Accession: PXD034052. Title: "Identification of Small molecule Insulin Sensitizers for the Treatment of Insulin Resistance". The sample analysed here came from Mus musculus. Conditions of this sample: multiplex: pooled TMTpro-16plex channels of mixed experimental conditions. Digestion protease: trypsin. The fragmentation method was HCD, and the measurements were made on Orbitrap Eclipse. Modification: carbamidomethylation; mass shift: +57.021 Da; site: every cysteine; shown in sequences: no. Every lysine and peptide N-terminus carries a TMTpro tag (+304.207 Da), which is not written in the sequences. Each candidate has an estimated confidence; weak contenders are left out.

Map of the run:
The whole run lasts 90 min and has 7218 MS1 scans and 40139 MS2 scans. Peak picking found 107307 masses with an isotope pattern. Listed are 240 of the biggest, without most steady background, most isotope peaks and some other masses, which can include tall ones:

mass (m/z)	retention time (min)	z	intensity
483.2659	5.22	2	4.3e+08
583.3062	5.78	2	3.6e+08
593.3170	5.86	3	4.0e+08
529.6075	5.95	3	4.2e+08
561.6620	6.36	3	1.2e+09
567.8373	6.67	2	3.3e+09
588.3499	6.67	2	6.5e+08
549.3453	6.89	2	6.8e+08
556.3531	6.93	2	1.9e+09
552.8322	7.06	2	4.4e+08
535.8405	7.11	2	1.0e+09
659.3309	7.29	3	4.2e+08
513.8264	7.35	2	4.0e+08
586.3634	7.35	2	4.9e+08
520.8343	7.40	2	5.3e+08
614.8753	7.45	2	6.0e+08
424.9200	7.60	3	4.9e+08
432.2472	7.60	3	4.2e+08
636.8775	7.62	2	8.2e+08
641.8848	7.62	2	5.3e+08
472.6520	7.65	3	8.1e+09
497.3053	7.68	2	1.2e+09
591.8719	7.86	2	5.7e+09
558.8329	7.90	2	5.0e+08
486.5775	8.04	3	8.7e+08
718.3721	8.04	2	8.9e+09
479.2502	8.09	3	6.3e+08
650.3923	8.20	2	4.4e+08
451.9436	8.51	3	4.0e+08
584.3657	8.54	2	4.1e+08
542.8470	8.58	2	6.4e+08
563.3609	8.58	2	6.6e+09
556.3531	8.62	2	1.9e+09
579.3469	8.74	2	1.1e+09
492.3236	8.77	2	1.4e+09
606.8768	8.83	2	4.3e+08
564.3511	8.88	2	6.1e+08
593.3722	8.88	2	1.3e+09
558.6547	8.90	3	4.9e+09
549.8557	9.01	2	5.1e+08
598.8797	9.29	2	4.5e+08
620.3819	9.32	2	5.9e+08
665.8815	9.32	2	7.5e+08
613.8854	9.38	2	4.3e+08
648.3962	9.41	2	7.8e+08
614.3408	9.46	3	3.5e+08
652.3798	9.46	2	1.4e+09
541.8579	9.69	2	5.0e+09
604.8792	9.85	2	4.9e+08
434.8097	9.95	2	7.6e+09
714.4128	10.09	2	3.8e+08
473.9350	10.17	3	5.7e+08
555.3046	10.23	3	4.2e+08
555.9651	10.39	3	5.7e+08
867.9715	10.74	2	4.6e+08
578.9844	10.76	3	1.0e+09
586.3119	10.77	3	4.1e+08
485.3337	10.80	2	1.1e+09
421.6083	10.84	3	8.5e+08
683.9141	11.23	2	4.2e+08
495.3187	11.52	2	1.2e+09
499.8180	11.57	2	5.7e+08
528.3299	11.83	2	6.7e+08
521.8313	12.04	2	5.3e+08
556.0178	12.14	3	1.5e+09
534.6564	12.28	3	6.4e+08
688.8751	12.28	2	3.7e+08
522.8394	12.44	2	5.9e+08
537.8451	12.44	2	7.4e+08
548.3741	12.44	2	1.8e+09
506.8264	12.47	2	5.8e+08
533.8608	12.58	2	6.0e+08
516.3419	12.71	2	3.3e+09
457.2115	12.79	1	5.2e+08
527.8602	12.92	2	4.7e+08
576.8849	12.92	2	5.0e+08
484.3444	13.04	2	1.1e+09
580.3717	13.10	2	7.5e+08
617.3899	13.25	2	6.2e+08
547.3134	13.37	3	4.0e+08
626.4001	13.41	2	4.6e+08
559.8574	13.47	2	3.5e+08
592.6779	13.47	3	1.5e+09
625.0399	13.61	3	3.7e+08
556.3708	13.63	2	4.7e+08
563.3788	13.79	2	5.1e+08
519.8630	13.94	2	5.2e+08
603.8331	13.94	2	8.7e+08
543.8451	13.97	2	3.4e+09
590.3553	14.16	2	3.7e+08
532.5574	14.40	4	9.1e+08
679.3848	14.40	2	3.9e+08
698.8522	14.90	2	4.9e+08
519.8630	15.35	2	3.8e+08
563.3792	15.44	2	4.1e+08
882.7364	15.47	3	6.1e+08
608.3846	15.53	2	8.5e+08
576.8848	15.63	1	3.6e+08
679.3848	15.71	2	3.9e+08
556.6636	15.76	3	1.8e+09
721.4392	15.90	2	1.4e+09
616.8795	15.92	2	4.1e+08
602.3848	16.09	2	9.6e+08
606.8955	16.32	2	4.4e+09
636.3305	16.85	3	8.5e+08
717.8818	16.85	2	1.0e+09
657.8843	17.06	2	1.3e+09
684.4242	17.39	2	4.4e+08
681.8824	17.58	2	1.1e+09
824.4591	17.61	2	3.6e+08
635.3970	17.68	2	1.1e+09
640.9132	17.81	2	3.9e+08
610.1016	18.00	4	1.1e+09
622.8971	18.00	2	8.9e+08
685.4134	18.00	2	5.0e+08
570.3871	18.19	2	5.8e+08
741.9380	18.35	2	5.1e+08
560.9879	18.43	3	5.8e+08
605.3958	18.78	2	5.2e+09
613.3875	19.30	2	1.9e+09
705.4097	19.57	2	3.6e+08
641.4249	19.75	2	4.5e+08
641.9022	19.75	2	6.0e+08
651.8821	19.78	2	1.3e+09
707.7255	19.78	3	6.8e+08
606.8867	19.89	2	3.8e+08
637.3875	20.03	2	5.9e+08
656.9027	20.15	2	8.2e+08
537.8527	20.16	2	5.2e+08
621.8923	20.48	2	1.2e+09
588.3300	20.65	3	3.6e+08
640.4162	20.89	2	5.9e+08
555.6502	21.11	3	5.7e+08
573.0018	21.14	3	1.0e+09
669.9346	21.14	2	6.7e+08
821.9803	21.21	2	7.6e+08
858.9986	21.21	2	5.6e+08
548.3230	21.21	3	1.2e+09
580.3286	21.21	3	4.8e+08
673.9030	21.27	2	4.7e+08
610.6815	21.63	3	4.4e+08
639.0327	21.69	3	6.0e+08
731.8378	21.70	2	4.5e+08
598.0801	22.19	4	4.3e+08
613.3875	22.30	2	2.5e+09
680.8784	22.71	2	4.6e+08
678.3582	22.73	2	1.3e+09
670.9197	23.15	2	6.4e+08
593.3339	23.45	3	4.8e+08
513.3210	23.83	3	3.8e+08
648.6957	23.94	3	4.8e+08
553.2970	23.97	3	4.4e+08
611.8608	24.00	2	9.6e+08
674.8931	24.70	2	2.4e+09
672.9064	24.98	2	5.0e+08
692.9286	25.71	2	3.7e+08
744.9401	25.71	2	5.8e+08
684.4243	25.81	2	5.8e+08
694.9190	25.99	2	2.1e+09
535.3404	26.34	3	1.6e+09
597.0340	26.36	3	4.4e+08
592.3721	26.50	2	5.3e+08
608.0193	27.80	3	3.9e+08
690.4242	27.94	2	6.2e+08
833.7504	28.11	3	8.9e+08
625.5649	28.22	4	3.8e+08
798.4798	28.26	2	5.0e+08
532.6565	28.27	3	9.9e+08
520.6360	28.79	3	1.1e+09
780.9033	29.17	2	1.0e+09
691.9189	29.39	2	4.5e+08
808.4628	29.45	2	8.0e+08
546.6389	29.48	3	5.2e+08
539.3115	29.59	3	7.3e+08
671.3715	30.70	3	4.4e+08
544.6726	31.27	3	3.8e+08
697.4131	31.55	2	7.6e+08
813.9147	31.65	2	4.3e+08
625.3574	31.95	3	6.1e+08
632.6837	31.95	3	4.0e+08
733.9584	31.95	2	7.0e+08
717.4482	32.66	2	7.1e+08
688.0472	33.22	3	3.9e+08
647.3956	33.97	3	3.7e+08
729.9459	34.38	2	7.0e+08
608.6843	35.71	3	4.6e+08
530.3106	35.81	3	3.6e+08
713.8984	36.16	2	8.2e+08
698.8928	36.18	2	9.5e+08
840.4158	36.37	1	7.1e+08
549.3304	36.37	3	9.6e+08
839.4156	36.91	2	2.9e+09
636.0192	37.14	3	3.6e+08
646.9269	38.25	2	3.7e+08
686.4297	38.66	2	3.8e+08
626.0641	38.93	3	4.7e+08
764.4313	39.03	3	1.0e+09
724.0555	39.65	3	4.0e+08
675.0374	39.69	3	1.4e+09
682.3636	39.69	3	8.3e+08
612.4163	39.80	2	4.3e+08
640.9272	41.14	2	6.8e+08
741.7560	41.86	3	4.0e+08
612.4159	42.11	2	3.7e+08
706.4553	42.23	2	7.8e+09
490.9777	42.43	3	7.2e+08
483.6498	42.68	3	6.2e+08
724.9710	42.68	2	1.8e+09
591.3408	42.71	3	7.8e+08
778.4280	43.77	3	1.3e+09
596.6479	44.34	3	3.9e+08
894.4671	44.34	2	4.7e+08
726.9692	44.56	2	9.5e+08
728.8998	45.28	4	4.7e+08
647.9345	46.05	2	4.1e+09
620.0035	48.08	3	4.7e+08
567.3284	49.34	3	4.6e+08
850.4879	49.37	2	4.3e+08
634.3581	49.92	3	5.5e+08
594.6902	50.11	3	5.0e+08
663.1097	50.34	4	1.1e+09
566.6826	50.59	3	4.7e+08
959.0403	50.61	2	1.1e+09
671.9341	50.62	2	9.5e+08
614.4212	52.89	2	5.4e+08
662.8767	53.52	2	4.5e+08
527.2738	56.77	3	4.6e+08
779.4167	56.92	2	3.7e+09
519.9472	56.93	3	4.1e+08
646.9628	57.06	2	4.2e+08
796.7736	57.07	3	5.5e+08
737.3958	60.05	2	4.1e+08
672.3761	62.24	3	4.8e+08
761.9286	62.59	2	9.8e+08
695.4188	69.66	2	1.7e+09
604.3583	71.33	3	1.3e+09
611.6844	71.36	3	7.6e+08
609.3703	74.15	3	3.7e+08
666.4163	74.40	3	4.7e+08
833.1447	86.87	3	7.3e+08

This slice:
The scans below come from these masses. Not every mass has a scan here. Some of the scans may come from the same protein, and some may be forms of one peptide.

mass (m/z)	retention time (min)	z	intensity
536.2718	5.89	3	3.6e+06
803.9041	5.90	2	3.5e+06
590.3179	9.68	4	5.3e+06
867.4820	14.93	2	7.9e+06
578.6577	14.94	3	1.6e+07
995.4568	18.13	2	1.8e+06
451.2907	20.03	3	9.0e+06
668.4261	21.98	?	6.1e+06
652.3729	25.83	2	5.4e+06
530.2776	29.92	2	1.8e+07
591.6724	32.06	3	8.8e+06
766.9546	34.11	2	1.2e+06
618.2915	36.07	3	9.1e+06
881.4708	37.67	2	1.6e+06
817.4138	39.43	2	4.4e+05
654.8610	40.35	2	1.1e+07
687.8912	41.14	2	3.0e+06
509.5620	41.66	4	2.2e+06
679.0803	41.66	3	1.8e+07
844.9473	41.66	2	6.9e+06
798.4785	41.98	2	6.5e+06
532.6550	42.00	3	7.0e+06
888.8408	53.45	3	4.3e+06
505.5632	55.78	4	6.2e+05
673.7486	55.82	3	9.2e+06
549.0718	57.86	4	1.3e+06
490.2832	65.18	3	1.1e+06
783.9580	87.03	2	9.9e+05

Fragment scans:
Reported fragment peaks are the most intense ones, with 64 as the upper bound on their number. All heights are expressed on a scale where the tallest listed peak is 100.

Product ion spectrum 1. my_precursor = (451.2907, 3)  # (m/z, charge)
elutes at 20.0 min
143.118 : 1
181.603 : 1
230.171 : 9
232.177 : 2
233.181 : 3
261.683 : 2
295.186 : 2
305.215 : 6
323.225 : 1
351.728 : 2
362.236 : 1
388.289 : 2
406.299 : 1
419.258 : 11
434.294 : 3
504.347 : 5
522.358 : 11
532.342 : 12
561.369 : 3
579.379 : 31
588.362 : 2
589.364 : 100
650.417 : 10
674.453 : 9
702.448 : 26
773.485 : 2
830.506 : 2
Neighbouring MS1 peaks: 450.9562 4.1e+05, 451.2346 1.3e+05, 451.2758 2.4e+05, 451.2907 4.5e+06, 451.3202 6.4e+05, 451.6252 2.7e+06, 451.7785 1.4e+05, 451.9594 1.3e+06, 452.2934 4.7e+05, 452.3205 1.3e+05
What it could be:
1. GGLGLAGAK (firm, 99%)
From: Cytochrome b-c1 complex subunit 2, mitochondrial (Uqcrc2, Q9DB77)
Marked peaks:
- 261.683: y2++
- 305.215: cleaved tag
- 362.236: b1+
- 419.258: b2+
- 434.294: y1-NH3+
- 504.347: a3+
- 522.358: y2+
- 532.342: b3+
- 561.369: y3-H2O+
- 579.379: y3+
- 589.364: b4+
- 650.417: y4+
- 674.453: a5+
- 702.448: b5+
- 773.485: b6+
- 830.506: b7+

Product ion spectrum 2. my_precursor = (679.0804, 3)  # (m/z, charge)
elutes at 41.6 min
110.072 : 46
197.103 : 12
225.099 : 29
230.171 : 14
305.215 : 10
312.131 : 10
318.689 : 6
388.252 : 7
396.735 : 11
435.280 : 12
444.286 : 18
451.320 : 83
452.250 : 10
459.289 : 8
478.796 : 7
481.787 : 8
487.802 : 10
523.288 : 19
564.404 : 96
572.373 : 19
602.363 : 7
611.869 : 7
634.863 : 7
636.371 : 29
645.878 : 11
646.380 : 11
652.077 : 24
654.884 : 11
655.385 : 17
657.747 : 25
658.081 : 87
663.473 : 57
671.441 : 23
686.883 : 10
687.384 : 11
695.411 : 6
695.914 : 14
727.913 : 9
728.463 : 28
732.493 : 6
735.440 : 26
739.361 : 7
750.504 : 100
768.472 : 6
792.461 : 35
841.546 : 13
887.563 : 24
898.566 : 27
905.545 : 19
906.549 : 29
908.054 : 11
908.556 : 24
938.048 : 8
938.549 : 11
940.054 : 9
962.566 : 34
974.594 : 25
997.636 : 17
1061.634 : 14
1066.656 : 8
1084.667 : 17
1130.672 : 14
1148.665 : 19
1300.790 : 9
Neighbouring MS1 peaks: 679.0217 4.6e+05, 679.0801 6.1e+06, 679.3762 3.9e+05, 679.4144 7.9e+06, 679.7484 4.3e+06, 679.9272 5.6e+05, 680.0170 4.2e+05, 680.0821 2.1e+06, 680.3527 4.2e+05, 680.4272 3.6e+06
What it could be:
1. M[+15.9949]ALVGLGVSHSVLK (firm, 99%)
From: Cytochrome b-c1 complex subunit 2, mitochondrial (Uqcrc2, Q9DB77)
Marked peaks:
- 110.072: immonium H
- 197.103: internal SH-CO
- 225.099: internal SH
- 305.215: cleaved tag
- 312.131: internal SHS
- 435.280: y5-H2O++
- 444.286: y5++
- 451.320: y1+
- 452.250: b1+
- 459.289: b2-CH4SO+
- 478.796: y6-H2O++
- 487.802: y6++
- 523.288: b2+
- 564.404: y2+
- 572.373: b3-CH4SO+
- 636.371: b3+
- 657.747: parent-CH4SO+++
- 663.473: y3+
- 671.441: b4-CH4SO+
- 686.883: b11++
- 687.384: b11++ 13C
- 728.463: b5-CH4SO+
- 732.493: y4-H2O+
- 735.440: b4+
- 750.504: y4+
- 792.461: b5+
- 841.546: b6-CH4SO+
- 887.563: y5+
- 898.566: b7-CH4SO+
- 905.545: b6+
- 962.566: b7+
- 974.594: y6+
- 997.636: b8-CH4SO+
- 1061.634: b8+
- 1084.667: b9-CH4SO+
- 1148.665: b9+
- 1300.790: y10+

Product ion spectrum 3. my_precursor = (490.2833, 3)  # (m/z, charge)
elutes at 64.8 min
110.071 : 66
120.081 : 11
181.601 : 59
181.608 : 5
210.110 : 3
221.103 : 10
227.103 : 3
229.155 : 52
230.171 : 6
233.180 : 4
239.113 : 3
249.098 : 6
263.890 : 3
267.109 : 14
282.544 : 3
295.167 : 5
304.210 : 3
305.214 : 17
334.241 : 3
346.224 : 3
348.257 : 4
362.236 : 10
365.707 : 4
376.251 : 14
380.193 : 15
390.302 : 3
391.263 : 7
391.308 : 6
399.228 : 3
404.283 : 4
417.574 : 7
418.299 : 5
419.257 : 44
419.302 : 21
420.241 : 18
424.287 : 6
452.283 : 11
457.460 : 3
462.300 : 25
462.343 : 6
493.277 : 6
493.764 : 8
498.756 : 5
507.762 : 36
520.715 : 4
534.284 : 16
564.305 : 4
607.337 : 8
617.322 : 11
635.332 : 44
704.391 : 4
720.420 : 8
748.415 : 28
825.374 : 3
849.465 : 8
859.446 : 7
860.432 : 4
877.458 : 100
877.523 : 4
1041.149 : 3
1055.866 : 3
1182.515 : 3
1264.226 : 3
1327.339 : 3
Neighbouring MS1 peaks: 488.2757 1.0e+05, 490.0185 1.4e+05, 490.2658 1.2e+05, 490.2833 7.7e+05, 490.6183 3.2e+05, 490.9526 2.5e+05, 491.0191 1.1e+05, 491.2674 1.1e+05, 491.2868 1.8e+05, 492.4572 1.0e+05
What it could be:
1. DNTIEHLLPL (firm, 99%)
From: Serine/threonine-protein phosphatase 2A 65 kDa regulatory subunit A alpha isoform (Ppp2r1a, Q76MZ3)
Marked peaks:
- 110.071: immonium H
- 229.155: y2+
- 239.113: internal EH-CO
- 249.098: internal EH-H2O
- 267.109: internal EH
- 305.214: cleaved tag
- 380.193: internal IEH
- 420.241: b1+
- 493.277: internal IEHL
- 498.756: b6-H2O++
- 507.762: b6++
- 534.284: b2+
- 564.305: b7++
- 607.337: a3+
- 617.322: b3-H2O+
- 635.332: b3+
- 720.420: a4+
- 748.415: b4+
- 849.465: a5+
- 859.446: b5-H2O+
- 860.432: b5-NH3+
- 877.458: b5+

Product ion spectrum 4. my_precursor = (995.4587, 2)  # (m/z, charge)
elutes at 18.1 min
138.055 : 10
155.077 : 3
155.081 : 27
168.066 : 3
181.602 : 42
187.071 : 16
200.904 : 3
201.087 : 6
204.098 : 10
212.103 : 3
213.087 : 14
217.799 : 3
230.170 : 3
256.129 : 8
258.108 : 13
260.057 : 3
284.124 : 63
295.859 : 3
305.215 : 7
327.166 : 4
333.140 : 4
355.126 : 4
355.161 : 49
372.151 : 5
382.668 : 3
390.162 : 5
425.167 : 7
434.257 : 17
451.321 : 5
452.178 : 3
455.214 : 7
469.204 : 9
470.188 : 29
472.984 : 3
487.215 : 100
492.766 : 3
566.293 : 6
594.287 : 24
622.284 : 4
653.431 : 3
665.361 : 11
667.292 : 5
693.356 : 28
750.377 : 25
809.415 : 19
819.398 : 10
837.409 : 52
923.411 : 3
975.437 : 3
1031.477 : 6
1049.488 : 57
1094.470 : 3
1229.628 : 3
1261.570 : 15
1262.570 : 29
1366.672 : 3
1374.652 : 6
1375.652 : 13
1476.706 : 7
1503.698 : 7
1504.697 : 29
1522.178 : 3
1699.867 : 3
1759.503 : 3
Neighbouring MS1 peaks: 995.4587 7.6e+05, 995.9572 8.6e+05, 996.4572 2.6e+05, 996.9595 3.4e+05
What it could be:
1. ECVGSPDPDLEPGEAN (firm, 99%)
From: GRIP1-associated protein 1 (Gripap1, Q8VD04)
Marked peaks:
- 155.081: internal PG
- 187.071: y2-NH3+
- 201.087: internal EA
- 204.098: y2+
- 213.087: internal PD
- 258.108: internal GEA
- 284.124: internal EPG
- 305.215: cleaved tag
- 333.140: y3+
- 355.161: internal PGEA
- 372.151: y4-H2O+
- 390.162: y4+
- 425.167: internal PDPD
- 434.257: b1+
- 455.214: internal PDLE
- 469.204: y5-H2O+
- 470.188: y5-NH3+
- 487.215: y5+
- 566.293: a2+
- 594.287: b2+
- 665.361: a3+
- 667.292: internal PDPDLE
- 693.356: b3+
- 750.377: b4+
- 809.415: a5+
- 819.398: b5-H2O+
- 837.409: b5+
- 923.411: y9-H2O+
- 1031.477: b7-H2O+
- 1049.488: b7+
- 1261.570: b9+
- 1374.652: b10+
- 1503.698: b11+

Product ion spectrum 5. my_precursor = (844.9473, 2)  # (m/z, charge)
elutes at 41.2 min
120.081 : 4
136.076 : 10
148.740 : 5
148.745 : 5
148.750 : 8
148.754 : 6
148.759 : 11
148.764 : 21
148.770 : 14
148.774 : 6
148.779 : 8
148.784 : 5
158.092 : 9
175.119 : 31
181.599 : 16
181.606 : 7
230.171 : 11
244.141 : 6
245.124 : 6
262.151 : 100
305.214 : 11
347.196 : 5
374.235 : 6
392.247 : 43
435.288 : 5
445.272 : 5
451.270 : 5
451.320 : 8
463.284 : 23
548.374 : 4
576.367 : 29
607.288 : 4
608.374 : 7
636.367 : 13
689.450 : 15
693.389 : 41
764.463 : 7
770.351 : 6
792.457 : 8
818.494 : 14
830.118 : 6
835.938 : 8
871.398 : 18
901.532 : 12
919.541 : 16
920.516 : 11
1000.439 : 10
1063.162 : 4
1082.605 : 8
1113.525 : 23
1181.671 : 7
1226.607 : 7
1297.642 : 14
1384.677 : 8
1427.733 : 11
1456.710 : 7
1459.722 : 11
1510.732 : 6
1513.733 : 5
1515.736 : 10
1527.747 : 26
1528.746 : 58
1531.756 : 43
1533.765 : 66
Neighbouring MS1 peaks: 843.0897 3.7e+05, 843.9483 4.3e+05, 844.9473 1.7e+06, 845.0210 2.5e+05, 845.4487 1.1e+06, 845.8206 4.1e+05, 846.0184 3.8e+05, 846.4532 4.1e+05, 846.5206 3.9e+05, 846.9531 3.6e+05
What it could be:
1. SAIIETYVMDSR (firm, 99%)
From: GRIP1-associated protein 1 (Gripap1, Q8VD04)
Marked peaks:
- 136.076: immonium Y
- 158.092: y1-NH3+
- 175.119: y1+
- 244.141: y2-H2O+
- 245.124: y2-NH3+
- 262.151: y2+
- 305.214: cleaved tag
- 392.247: b1+
- 435.288: a2+
- 445.272: b2-H2O+
- 463.284: b2+
- 548.374: a3+
- 576.367: b3+
- 607.288: y5+
- 689.450: b4+
- 770.351: y6+
- 818.494: b5+
- 835.938: parent-H2O++
- 871.398: y7+
- 901.532: b6-H2O+
- 919.541: b6+
- 1000.439: y8+
- 1082.605: b7+
- 1113.525: y9+
- 1181.671: b8+
- 1226.607: y10+
- 1297.642: y11+
- 1427.733: b10+

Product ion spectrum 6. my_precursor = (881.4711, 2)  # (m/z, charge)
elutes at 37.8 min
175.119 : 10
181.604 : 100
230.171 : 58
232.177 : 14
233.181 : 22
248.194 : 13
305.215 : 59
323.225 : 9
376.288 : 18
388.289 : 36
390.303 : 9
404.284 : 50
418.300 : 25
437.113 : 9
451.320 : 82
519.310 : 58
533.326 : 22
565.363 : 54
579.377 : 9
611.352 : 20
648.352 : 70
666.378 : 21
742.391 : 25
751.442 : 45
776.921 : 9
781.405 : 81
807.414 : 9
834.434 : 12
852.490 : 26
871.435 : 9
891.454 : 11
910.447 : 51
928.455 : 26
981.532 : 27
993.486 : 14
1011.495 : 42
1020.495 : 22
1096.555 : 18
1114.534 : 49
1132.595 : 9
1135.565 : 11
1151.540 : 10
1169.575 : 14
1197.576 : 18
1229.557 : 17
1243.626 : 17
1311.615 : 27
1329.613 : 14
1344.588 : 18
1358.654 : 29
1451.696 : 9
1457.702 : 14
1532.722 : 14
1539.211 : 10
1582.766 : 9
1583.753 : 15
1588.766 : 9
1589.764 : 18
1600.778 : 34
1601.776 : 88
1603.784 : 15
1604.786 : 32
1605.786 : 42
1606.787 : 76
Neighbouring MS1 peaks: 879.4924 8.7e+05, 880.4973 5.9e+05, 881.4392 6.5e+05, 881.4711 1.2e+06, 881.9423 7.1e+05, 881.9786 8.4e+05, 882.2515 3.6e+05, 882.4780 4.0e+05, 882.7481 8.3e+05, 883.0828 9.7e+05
What it could be:
1. VDFDETWNK (firm, 99%)
From: Cullin-2 (Cul2, Q9D4H8)
Marked peaks:
- 305.215: cleaved tag
- 376.288: a1+
- 404.284: b1+
- 451.320: y1+
- 519.310: b2+
- 565.363: y2+
- 666.378: b3+
- 751.442: y3+
- 781.405: b4+
- 852.490: y4+
- 910.447: b5+
- 981.532: y5+
- 993.486: b6-H2O+
- 1011.495: b6+
- 1096.555: y6+
- 1169.575: a7+
- 1197.576: b7+
- 1243.626: y7+
- 1311.615: b8+
- 1358.654: y8+

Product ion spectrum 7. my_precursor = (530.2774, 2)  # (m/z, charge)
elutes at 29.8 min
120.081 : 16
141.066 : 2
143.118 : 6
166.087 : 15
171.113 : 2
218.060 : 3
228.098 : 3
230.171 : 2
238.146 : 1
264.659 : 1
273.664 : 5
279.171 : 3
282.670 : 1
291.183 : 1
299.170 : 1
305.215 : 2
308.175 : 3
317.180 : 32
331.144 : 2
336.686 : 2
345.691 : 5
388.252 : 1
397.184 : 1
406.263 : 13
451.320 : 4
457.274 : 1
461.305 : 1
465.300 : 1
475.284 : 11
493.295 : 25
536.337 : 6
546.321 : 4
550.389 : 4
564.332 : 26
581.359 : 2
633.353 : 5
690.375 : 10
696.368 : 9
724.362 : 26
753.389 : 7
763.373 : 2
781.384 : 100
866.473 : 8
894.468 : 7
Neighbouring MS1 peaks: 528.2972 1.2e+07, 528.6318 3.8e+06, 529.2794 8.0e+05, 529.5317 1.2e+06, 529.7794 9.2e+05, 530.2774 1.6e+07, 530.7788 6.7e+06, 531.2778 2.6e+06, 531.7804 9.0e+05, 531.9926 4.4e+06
What it could be:
1. TSACGLF (firm, 99%)
From: Serine/threonine-protein phosphatase 2A 65 kDa regulatory subunit A alpha isoform (Ppp2r1a, Q76MZ3) (or a close relative)
Marked peaks:
- 120.081: immonium F
- 143.118: internal GL-CO
- 166.087: y1+
- 171.113: internal GL
- 218.060: internal CG
- 279.171: y2+
- 305.215: cleaved tag
- 331.144: internal CGL
- 406.263: b1+
- 465.300: a2+
- 475.284: b2-H2O+
- 493.295: b2+
- 536.337: a3+
- 546.321: b3-H2O+
- 564.332: b3+
- 696.368: a4+
- 724.362: b4+
- 753.389: a5+
- 763.373: b5-H2O+
- 781.384: b5+
- 866.473: a6+
- 894.468: b6+

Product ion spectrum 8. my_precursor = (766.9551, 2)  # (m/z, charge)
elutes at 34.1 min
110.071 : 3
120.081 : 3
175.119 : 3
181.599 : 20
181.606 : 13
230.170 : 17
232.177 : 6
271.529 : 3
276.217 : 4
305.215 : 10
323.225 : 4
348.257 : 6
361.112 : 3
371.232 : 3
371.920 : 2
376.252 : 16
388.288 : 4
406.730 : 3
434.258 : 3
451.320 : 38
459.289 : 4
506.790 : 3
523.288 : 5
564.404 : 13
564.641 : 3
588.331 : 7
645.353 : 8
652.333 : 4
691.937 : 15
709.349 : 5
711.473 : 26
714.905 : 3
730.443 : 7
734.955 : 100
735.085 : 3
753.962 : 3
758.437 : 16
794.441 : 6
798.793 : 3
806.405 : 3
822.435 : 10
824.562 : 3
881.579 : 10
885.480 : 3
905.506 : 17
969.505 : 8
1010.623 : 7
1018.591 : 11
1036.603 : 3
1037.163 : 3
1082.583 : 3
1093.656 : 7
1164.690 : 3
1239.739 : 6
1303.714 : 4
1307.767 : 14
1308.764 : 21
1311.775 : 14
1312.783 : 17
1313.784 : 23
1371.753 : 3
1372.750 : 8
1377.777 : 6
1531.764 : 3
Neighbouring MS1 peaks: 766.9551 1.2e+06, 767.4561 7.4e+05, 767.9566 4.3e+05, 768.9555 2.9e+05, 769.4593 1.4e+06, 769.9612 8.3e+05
What it could be:
1. AM[+15.9949]EGIFIK (firm, 99%)
From: Stromal cell-derived factor 2-like protein 1 (Sdf2l1, Q9ESP1)
Marked peaks:
- 120.081: immonium F
- 305.215: cleaved tag
- 348.257: a1+
- 376.252: b1+
- 451.320: y1+
- 459.289: b2-CH4SO+
- 523.288: b2+
- 564.404: y2+
- 588.331: b3-CH4SO+
- 645.353: b4-CH4SO+
- 652.333: b3+
- 709.349: b4+
- 711.473: y3+
- 734.955: parent-CH4SO++
- 758.437: parent-NH3++
- 794.441: a5+
- 822.435: b5+
- 824.562: y4+
- 881.579: y5+
- 905.506: b6-CH4SO+
- 969.505: b6+
- 1010.623: y6+
- 1018.591: b7-CH4SO+
- 1082.583: b7+
- 1093.656: y7-CH4SO+

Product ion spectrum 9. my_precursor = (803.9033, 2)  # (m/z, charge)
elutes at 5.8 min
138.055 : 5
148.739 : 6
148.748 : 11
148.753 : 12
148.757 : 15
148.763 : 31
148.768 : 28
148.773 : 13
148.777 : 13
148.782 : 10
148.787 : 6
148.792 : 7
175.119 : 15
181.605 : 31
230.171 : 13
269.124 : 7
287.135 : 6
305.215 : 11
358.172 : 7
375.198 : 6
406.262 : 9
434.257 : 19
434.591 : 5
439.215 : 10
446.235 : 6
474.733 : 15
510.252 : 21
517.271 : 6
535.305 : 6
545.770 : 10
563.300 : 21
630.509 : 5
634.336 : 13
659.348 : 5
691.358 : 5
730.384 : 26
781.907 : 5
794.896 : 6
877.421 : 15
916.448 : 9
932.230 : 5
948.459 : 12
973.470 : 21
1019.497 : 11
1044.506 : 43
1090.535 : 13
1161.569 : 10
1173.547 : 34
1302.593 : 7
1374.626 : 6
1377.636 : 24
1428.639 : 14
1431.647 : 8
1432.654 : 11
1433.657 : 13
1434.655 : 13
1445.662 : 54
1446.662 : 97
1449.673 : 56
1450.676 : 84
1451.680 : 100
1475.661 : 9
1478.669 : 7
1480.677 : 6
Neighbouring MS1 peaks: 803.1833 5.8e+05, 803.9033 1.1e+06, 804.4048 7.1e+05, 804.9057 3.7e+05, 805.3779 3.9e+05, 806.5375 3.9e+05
What it could be:
1. EEAGGEAAAAAAER (firm, 99%)
From: AT-rich interactive domain-containing protein 1A (Arid1a, A2BH40)
Marked peaks:
- 175.119: y1+
- 287.135: y2-NH3+
- 305.215: cleaved tag
- 358.172: y3-NH3+
- 375.198: y3+
- 406.262: a1+
- 434.257: b1+
- 446.235: y4+
- 517.271: y5+
- 535.305: a2+
- 563.300: b2+
- 634.336: b3+
- 659.348: y7+
- 691.358: b4+
- 730.384: y8+
- 794.896: parent-H2O++
- 877.421: b6+
- 916.448: y10+
- 948.459: b7+
- 973.470: y11+
- 1019.497: b8+
- 1044.506: y12+
- 1090.535: b9+
- 1161.569: b10+
- 1173.547: y13+

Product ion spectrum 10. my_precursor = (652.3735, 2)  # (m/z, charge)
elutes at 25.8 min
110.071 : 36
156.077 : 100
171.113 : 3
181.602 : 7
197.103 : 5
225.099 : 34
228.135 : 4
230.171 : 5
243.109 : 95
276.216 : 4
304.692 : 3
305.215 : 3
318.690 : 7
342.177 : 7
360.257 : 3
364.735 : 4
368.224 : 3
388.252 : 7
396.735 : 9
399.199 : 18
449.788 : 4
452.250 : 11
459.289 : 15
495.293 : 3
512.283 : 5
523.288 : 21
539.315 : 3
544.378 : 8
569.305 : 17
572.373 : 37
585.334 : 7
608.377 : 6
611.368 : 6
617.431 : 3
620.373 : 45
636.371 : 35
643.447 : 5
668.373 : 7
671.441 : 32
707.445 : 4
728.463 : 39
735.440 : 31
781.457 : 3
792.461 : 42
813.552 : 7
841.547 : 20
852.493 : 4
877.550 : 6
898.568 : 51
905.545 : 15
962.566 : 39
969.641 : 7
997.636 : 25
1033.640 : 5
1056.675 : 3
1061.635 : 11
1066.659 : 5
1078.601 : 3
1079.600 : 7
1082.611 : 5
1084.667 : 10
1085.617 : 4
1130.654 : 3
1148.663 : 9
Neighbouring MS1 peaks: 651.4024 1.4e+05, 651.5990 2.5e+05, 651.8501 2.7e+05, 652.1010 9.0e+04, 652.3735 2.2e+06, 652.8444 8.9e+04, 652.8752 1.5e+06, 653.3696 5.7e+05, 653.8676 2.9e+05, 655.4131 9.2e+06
Relative to scan 2, the neutral mass is about 731.49 Da lighter. The peaks in common include scan 2's b2+, b3+, b4+, b5+, b6+, b7+, b8+ and b9+. Moved by the same mass: that scan's y5+ to 156.077 (y1+ here), y6+ to 243.109 (y2+ here), y10+ to 569.305 (y6+ here).
What it could be:
1. M[+15.9949]ALVGLGVSH (firm, 99%)
From: Cytochrome b-c1 complex subunit 2, mitochondrial (Uqcrc2, Q9DB77)
Marked peaks:
- 110.071: immonium H
- 156.077: y1+
- 171.113: internal GL
- 225.099: y2-H2O+
- 228.135: internal GLG
- 243.109: y2+
- 305.215: cleaved tag
- 342.177: y3+
- 399.199: y4+
- 452.250: b1+
- 459.289: b2-CH4SO+
- 495.293: a2+
- 512.283: y5+
- 523.288: b2+
- 569.305: y6+
- 572.373: b3-CH4SO+
- 608.377: a3+
- 620.373: parent-CH4SO++
- 636.371: b3+
- 668.373: y7+
- 671.441: b4-CH4SO+
- 707.445: a4+
- 728.463: b5-CH4SO+
- 735.440: b4+
- 781.457: y8+
- 792.461: b5+
- 841.547: b6-CH4SO+
- 852.493: y9+
- 877.550: a6+
- 898.568: b7-CH4SO+
- 905.545: b6+
- 962.566: b7+
- 997.636: b8-CH4SO+
- 1033.640: a8+
- 1061.635: b8+
- 1084.667: b9-CH4SO+
- 1130.654: b9-H2O+
- 1148.663: b9+

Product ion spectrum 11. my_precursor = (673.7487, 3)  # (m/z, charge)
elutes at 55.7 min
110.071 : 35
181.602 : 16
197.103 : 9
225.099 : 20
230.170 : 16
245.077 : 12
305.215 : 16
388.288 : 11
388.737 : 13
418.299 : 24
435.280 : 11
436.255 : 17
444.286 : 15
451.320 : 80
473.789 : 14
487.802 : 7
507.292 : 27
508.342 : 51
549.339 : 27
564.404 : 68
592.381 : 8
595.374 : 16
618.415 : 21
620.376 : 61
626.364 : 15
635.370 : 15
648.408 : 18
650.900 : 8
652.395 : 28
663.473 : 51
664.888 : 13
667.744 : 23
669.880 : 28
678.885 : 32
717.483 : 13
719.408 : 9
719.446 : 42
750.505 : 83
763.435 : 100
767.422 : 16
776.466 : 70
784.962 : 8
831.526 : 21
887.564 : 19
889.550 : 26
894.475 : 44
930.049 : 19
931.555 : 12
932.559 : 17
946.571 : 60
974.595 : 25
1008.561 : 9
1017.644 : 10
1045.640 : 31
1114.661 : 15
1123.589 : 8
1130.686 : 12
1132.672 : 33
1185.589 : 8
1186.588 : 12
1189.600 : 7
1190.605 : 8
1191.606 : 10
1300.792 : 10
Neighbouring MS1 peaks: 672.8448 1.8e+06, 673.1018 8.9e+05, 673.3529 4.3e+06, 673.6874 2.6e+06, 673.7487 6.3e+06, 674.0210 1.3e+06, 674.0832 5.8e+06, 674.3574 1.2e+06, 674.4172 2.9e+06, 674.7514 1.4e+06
Relative to scan 2, the neutral mass is about 16.00 Da lighter. Recurring here: scan 2's y2+, y3+, y4+, y5+, y5++, y6+, y6++ and y10+. Moved by the same mass: that scan's b1+ to 436.255, b2+ to 507.292, b3+ to 620.376, b4+ to 719.446, b5+ to 776.466.
What it could be:
1. MALVGLGVSHSVLK (firm, 99%)
From: Cytochrome b-c1 complex subunit 2, mitochondrial (Uqcrc2, Q9DB77)
Marked peaks:
- 110.071: immonium H
- 197.103: internal SH-CO
- 225.099: internal SH
- 305.215: cleaved tag
- 435.280: y5-H2O++
- 436.255: b1+
- 444.286: y5++
- 451.320: y1+
- 487.802: y6++
- 507.292: b2+
- 564.404: y2+
- 592.381: a3+
- 620.376: b3+
- 626.364: b10-H2O++
- 635.370: b10++
- 650.900: y10++
- 663.473: y3+
- 667.744: parent-H2O+++
- 669.880: b11-H2O++
- 678.885: b11++
- 719.408: b12-H2O++
- 719.446: b4+
- 750.505: y4+
- 776.466: b5+
- 784.962: b13++
- 887.564: y5+
- 889.550: b6+
- 946.571: b7+
- 974.595: y6+
- 1017.644: a8+
- 1045.640: b8+
- 1114.661: b9-H2O+
- 1130.686: y8+
- 1132.672: b9+
- 1300.792: y10+

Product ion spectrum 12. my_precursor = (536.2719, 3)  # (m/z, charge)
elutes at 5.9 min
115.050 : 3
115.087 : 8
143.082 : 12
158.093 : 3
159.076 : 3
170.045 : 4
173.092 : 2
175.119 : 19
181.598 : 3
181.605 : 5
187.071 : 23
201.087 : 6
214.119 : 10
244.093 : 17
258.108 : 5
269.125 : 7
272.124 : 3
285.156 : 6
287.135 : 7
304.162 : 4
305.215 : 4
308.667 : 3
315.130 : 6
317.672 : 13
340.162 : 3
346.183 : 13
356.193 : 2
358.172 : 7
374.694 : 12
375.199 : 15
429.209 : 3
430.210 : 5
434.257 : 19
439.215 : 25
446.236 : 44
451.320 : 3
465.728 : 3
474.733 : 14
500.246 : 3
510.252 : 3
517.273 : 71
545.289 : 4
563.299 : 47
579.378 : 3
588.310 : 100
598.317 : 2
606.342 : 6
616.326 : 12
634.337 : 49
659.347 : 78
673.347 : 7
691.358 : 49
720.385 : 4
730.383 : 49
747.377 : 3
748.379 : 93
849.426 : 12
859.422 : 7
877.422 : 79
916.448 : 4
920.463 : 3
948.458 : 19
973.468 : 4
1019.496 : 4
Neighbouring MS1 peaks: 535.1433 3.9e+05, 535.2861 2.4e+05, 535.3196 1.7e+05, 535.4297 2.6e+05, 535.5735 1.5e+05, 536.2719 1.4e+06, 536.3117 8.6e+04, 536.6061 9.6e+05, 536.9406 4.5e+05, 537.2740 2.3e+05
Same neutral mass as scan 9, in a different charge state and at about the same time. Shared peaks include scan 9's y1+, y3+, y4+, y5+, y7+, y8+, y10+ and y11+.
What it could be:
1. EEAGGEAAAAAAER (firm, 99%)
From: AT-rich interactive domain-containing protein 1A (Arid1a, A2BH40)
Marked peaks:
- 115.050: internal GG
- 115.087: internal AA-CO
- 143.082: internal AA
- 158.093: y1-NH3+
- 159.076: internal GE-CO
- 173.092: internal EA-CO
- 175.119: y1+
- 187.071: internal GE
- 201.087: internal EA
- 214.119: internal AAA
- 244.093: internal GGE
- 258.108: internal EAG
- 272.124: internal EAA
- 285.156: internal AAAA
- 287.135: y2-NH3+
- 304.162: y2+
- 305.215: cleaved tag
- 315.130: internal EAGG
- 358.172: y3-NH3+
- 375.199: y3+
- 429.209: y4-NH3+
- 434.257: b1+
- 446.236: y4+
- 500.246: y5-NH3+
- 517.273: y5+
- 545.289: b2-H2O+
- 563.299: b2+
- 588.310: y6+
- 606.342: a3+
- 616.326: b3-H2O+
- 634.337: b3+
- 659.347: y7+
- 673.347: b4-H2O+
- 691.358: b4+
- 720.385: a5+
- 730.383: y8+
- 748.379: b5+
- 849.426: a6+
- 859.422: y9+
- 877.422: b6+
- 916.448: y10+
- 920.463: a7+
- 948.458: b7+
- 973.468: y11+
- 1019.496: b8+

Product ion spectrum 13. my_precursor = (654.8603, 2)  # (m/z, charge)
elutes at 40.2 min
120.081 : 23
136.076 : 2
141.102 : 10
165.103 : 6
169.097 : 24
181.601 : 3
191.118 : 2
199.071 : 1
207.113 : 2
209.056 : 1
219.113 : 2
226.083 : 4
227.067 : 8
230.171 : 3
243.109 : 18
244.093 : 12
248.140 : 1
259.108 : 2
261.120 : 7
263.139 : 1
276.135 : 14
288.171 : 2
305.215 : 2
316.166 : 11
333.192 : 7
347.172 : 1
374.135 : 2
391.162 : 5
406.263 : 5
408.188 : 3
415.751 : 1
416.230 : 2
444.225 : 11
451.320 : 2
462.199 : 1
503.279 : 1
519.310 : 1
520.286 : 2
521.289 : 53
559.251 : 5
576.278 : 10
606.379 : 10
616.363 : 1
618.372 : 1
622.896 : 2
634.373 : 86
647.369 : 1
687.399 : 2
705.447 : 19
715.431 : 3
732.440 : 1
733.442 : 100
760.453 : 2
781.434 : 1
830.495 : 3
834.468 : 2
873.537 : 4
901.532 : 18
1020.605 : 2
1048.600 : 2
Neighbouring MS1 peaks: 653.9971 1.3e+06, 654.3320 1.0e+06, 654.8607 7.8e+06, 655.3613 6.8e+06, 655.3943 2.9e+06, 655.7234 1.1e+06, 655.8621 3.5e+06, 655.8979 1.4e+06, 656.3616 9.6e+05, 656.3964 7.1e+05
What it could be:
1. TDLVPAFQN (firm, 99%)
From: Serine/threonine-protein phosphatase 2A 65 kDa regulatory subunit A alpha isoform (Ppp2r1a, Q76MZ3)
Marked peaks:
- 120.081: immonium F
- 141.102: internal PA-CO
- 169.097: internal PA
- 191.118: internal AF-CO
- 219.113: internal AF
- 243.109: y2-H2O+
- 244.093: y2-NH3+
- 248.140: internal FQ-CO
- 261.120: y2+
- 276.135: internal FQ
- 305.215: cleaved tag
- 316.166: internal PAF
- 347.172: internal AFQ
- 391.162: y3-NH3+
- 406.263: b1+
- 408.188: y3+
- 444.225: internal PAFQ
- 462.199: y4-NH3+
- 503.279: b2-H2O+
- 521.289: b2+
- 559.251: y5-NH3+
- 576.278: y5+
- 606.379: a3+
- 616.363: b3-H2O+
- 634.373: b3+
- 705.447: a4+
- 715.431: b4-H2O+
- 733.442: b4+
- 830.495: b5+
- 873.537: a6+
- 901.532: b6+
- 1020.605: a7+
- 1048.600: b7+

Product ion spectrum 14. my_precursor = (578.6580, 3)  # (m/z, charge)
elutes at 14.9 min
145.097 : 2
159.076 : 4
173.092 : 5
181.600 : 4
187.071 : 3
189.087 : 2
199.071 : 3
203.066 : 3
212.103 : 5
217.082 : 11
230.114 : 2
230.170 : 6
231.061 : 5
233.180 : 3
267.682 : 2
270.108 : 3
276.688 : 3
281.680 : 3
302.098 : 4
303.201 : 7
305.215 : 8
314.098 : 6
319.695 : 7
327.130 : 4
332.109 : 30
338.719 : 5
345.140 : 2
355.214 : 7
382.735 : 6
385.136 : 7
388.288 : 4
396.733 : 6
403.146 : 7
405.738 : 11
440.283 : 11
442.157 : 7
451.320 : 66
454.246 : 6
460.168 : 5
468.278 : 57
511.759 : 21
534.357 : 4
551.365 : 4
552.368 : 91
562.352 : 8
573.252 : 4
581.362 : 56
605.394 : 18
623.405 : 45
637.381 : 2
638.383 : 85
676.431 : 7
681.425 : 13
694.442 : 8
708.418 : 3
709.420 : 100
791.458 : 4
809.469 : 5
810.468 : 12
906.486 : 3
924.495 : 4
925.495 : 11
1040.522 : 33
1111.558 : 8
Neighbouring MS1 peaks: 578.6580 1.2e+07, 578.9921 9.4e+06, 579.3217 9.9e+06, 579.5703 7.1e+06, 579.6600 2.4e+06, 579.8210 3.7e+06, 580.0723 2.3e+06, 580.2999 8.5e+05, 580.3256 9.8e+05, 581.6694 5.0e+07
What it could be:
1. YIGATDDAATK (firm, 99%)
From: Mesencephalic astrocyte-derived neurotrophic factor (Manf, Q9CXI5)
Marked peaks:
- 145.097: internal AT-CO
- 159.076: internal DA-CO
- 173.092: internal AT
- 187.071: internal DA
- 189.087: internal TD-CO
- 199.071: internal TD-H2O
- 203.066: internal DD-CO
- 212.103: internal GAT-H2O
- 217.082: internal TD
- 230.114: internal GAT
- 231.061: internal DD
- 267.682: y2-H2O++
- 276.688: y2++
- 302.098: internal DDA
- 303.201: y3-H2O++
- 305.215: cleaved tag
- 314.098: internal TDD-H2O
- 332.109: internal TDD
- 338.719: y4-H2O++
- 345.140: internal GATD
- 403.146: internal ATDD
- 440.283: a1+
- 451.320: y1+
- 468.278: b1+
- 534.357: y2-H2O+
- 552.368: y2+
- 581.362: b2+
- 605.394: y3-H2O+
- 623.405: y3+
- 638.383: b3+
- 676.431: y4-H2O+
- 681.425: a4+
- 694.442: y4+
- 709.420: b4+
- 791.458: y5-H2O+
- 809.469: y5+
- 810.468: b5+
- 906.486: y6-H2O+
- 924.495: y6+
- 925.495: b6+
- 1040.522: b7+
- 1111.558: b8+

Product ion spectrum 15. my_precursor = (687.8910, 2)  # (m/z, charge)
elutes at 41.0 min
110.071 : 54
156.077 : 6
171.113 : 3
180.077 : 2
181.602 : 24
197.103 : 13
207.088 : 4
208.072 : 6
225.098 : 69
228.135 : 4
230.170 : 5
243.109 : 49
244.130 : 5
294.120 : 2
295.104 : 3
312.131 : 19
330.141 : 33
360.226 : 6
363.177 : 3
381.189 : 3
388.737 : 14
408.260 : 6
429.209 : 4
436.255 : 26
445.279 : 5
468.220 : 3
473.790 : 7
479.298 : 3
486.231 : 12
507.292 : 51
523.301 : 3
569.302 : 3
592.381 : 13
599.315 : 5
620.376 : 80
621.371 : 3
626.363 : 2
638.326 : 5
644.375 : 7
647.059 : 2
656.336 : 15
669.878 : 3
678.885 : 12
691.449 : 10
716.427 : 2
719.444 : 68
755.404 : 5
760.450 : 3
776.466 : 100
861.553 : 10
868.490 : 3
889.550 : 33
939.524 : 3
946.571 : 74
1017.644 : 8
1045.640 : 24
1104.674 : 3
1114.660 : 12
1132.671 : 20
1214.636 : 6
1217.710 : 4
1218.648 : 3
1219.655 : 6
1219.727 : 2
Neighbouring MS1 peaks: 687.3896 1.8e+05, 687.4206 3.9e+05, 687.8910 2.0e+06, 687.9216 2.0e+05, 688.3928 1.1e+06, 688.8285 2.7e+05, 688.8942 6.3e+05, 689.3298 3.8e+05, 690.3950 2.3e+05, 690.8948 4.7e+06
Relative to scan 11, the neutral mass is about 644.46 Da lighter. The peaks in common include scan 11's b2+, b3+, b4+, b5+, b6+, b7+, b8+ and b9+. Moved by the same mass: that scan's y5+ to 243.109 (y2+ here), y6+ to 330.141 (y3+ here), y8+ to 486.231 (y5+ here), y10+ to 656.336 (y7+ here).
What it could be:
1. MALVGLGVSHS (firm, 99%)
From: Cytochrome b-c1 complex subunit 2, mitochondrial (Uqcrc2, Q9DB77)
Marked peaks:
- 110.071: immonium H
- 171.113: internal GL
- 225.098: y2-H2O+
- 228.135: internal GLG
- 243.109: y2+
- 244.130: internal GVS
- 312.131: y3-H2O+
- 330.141: y3+
- 381.189: internal GVSH
- 408.260: a1+
- 429.209: y4+
- 436.255: b1+
- 468.220: y5-H2O+
- 479.298: a2+
- 486.231: y5+
- 507.292: b2+
- 592.381: a3+
- 599.315: y6+
- 620.376: b3+
- 626.363: b10-H2O++
- 638.326: y7-H2O+
- 656.336: y7+
- 678.885: parent-H2O++
- 691.449: a4+
- 719.444: b4+
- 755.404: y8+
- 776.466: b5+
- 861.553: a6+
- 868.490: y9+
- 889.550: b6+
- 939.524: y10+
- 946.571: b7+
- 1017.644: a8+
- 1045.640: b8+
- 1104.674: a9+
- 1114.660: b9-H2O+
- 1132.671: b9+

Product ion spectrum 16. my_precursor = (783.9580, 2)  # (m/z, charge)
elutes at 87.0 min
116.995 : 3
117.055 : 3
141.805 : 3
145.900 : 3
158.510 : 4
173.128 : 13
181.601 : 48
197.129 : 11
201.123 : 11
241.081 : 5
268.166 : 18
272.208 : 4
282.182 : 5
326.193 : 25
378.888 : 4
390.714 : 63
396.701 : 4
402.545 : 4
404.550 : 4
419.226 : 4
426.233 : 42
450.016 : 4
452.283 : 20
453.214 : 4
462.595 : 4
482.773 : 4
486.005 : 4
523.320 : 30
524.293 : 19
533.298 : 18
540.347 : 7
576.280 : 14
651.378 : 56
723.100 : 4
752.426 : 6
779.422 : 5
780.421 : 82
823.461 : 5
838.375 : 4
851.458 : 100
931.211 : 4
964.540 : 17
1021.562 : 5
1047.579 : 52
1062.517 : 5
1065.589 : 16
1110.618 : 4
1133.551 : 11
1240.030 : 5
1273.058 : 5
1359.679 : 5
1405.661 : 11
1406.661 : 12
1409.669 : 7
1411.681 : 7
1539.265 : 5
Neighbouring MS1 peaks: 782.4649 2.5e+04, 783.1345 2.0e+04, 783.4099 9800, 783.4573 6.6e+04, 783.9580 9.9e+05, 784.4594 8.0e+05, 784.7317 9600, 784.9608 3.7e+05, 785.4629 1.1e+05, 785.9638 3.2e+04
What it could be:
1. FAQEALTVLSLA (firm, 99%)
From: Serine/threonine-protein phosphatase 2A 65 kDa regulatory subunit A alpha isoform (Ppp2r1a, Q76MZ3)
Marked peaks:
- 173.128: internal TV-CO
- 201.123: internal TV
- 452.283: b1+
- 523.320: b2+
- 651.378: b3+
- 752.426: a4+
- 780.421: b4+
- 823.461: a5+
- 851.458: b5+
- 964.540: b6+
- 1047.579: b7-H2O+
- 1065.589: b7+

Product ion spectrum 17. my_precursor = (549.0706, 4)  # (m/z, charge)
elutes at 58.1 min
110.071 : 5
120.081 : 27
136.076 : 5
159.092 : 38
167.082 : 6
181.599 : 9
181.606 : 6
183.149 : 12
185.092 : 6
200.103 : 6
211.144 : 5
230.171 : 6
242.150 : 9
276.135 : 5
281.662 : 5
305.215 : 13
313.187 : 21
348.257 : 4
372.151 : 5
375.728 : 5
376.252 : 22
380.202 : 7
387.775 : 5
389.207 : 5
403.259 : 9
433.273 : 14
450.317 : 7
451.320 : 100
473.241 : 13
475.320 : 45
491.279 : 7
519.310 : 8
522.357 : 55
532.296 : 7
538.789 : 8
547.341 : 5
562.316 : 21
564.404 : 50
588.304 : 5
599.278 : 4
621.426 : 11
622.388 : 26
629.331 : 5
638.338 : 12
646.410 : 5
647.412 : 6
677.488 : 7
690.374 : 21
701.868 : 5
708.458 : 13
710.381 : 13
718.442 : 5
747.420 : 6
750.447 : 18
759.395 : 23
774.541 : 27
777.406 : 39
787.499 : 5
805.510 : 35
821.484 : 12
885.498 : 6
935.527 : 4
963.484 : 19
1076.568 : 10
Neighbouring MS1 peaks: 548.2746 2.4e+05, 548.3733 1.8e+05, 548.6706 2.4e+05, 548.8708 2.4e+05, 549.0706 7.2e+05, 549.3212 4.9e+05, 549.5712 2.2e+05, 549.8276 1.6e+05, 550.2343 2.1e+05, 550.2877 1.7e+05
What it could be:
1. AGEQSWIQALPSVAK (firm, 99%)
From: D-glutamate cyclase, mitochondrial (Dglucy, Q8BH86)
Marked peaks:
- 159.092: immonium W
- 167.082: internal PS-H2O
- 183.149: internal LP-CO
- 185.092: internal PS
- 200.103: internal QA
- 211.144: internal LP
- 242.150: internal IQ
- 305.215: cleaved tag
- 313.187: internal IQA
- 348.257: a1+
- 376.252: b1+
- 403.259: y5++
- 433.273: b2+
- 451.320: y1+
- 522.357: y2+
- 562.316: b3+
- 621.426: y3+
- 690.374: b4+
- 708.458: y4+
- 759.395: b5-H2O+
- 777.406: b5+
- 787.499: y5-H2O+
- 805.510: y5+
- 963.484: b6+
- 1076.568: b7+

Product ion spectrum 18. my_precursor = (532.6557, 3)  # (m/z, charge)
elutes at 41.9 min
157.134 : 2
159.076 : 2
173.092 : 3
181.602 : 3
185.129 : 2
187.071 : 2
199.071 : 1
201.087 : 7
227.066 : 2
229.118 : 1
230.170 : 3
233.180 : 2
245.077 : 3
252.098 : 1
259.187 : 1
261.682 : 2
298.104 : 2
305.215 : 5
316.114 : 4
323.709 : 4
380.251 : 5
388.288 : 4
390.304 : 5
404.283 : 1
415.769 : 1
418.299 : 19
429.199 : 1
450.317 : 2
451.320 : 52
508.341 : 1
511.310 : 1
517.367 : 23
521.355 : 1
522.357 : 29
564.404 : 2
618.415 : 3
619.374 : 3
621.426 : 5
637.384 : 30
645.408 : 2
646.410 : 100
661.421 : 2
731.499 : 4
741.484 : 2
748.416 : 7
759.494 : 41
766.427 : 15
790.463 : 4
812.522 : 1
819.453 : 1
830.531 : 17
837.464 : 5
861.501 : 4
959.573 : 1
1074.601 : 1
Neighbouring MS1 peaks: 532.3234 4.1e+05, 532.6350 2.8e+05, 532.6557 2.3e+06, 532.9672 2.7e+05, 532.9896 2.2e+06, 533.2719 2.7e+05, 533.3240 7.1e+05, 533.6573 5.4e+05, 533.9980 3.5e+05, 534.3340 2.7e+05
What it could be:
1. IVELAEDAK (firm, 99%)
From: Serine/threonine-protein phosphatase 2A 65 kDa regulatory subunit A alpha isoform (Ppp2r1a, Q76MZ3) (or a close relative)
Marked peaks:
- 157.134: internal LA-CO
- 159.076: internal DA-CO
- 173.092: internal AE-CO
- 185.129: internal LA
- 187.071: internal DA
- 201.087: internal AE
- 227.066: internal ED-H2O
- 229.118: internal VE
- 245.077: internal ED
- 261.682: y2++
- 298.104: internal AED-H2O
- 305.215: cleaved tag
- 316.114: internal AED
- 390.304: a1+
- 418.299: b1+
- 429.199: internal LAED
- 451.320: y1+
- 517.367: b2+
- 522.357: y2+
- 618.415: a3+
- 619.374: y3-H2O+
- 637.384: y3+
- 646.410: b3+
- 731.499: a4+
- 741.484: b4-H2O+
- 748.416: y4-H2O+
- 759.494: b4+
- 766.427: y4+
- 812.522: b5-H2O+
- 819.453: y5-H2O+
- 830.531: b5+
- 837.464: y5+
- 959.573: b6+
- 1074.601: b7+

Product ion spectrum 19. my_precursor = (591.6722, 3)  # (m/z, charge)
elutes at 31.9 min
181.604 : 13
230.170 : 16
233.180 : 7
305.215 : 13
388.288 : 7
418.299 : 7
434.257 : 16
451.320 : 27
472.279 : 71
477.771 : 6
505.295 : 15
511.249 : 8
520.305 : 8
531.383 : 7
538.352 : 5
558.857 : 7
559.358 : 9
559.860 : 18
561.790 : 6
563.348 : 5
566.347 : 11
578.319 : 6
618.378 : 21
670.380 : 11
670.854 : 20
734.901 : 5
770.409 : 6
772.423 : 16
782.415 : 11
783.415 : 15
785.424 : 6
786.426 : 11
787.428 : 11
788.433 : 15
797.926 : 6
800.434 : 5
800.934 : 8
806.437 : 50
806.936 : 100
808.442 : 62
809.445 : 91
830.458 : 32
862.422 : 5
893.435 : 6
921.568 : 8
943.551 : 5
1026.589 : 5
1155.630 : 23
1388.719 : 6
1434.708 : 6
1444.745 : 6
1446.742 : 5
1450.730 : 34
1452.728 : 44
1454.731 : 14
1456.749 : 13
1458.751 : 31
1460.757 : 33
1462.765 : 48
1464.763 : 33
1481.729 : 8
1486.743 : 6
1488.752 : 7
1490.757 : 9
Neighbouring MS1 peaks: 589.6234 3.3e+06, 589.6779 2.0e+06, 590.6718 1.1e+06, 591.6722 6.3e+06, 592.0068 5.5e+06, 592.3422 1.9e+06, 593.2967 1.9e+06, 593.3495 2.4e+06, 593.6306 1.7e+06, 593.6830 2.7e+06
What it could be: not identified

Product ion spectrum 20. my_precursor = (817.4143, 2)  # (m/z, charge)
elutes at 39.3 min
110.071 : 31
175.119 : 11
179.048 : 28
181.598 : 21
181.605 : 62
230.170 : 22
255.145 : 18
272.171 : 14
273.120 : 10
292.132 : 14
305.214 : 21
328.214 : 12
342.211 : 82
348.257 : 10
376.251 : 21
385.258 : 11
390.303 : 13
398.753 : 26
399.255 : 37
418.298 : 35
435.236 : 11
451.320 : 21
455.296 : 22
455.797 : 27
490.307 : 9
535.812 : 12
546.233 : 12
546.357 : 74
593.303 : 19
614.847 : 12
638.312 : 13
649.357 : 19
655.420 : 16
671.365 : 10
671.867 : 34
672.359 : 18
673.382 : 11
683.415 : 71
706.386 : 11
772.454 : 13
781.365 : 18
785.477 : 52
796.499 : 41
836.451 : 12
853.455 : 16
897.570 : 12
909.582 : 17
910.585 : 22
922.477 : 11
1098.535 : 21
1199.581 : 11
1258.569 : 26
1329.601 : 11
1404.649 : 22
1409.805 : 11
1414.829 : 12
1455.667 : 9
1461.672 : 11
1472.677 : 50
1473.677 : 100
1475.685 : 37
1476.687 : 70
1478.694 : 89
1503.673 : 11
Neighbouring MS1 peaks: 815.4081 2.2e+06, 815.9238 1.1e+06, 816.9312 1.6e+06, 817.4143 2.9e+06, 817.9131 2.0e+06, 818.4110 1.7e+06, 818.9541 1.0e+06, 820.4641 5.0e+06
What it could be:
1. ACGLFSVCYPR (good, 90%)
From: Serine/threonine-protein phosphatase 2A 65 kDa regulatory subunit A alpha isoform (Ppp2r1a, Q76MZ3) (or a close relative)
Marked peaks:
- 175.119: y1+
- 255.145: y2-NH3+
- 272.171: y2+
- 305.214: cleaved tag
- 348.257: a1+
- 376.251: b1+
- 435.236: y3+
- 593.303: b3+
- 706.386: b4+
- 781.365: y6+
- 853.455: b5+
- 922.477: b6-H2O+
- 1098.535: y9+
- 1199.581: b8+
- 1258.569: y10+

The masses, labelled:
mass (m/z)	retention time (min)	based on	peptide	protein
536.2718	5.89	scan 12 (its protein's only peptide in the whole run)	EEAGGEAAAAAAER	Arid1a (rests on one peptide)
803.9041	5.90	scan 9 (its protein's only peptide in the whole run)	EEAGGEAAAAAAER	Arid1a (rests on one peptide)
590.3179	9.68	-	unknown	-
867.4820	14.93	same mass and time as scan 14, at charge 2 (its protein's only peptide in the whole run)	YIGATDDAATK	Manf (rests on one peptide)
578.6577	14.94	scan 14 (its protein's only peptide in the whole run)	YIGATDDAATK	Manf (rests on one peptide)
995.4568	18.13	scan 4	ECVGSPDPDLEPGEAN	Gripap1
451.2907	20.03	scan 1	GGLGLAGAK	Uqcrc2
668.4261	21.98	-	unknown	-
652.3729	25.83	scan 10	M[+15.9949]ALVGLGVSH	Uqcrc2
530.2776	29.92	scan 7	TSACGLF	Ppp2r1a (or a close relative)
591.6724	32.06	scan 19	unknown	-
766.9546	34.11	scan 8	AM[+15.9949]EGIFIK	Sdf2l1
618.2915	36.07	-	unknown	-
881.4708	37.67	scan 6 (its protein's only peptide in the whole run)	VDFDETWNK	Cul2 (rests on one peptide)
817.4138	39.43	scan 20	ACGLFSVCYPR	Ppp2r1a (or a close relative)
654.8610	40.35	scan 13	TDLVPAFQN	Ppp2r1a
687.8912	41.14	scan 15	MALVGLGVSHS	Uqcrc2
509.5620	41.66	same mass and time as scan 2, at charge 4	M[+15.9949]ALVGLGVSHSVLK	Uqcrc2
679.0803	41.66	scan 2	M[+15.9949]ALVGLGVSHSVLK	Uqcrc2
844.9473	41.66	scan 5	SAIIETYVMDSR	Gripap1
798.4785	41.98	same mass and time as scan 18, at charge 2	IVELAEDAK	Ppp2r1a (or a close relative)
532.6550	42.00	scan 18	IVELAEDAK	Ppp2r1a (or a close relative)
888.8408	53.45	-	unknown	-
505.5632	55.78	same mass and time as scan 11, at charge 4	MALVGLGVSHSVLK	Uqcrc2
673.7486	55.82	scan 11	MALVGLGVSHSVLK	Uqcrc2
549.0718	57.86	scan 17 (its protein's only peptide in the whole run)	AGEQSWIQALPSVAK	Dglucy (rests on one peptide)
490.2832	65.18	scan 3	DNTIEHLLPL	Ppp2r1a
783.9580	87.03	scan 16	FAQEALTVLSLA	Ppp2r1a

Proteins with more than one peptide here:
- Scans 1, 2, 10, 11 and 15: 4 peptides of Cytochrome b-c1 complex subunit 2, mitochondrial (Uqcrc2, Q9DB77). These scans cover residues 218-231 and 242-250 of its 453 residues.
- Scans 3, 7, 13, 16, 18 and 20: 6 peptides of Serine/threonine-protein phosphatase 2A 65 kDa regulatory subunit A alpha isoform (Ppp2r1a, Q76MZ3). These scans cover residues 145-157, 281-289, 359-368, 408-416 and 578-589 of its 589 residues. 3 of the peptides could also come from a close relative.
- Scans 4 and 5: 2 peptides of GRIP1-associated protein 1 (Gripap1, Q8VD04). These scans cover residues 712-723 and 791-806 of its 806 residues.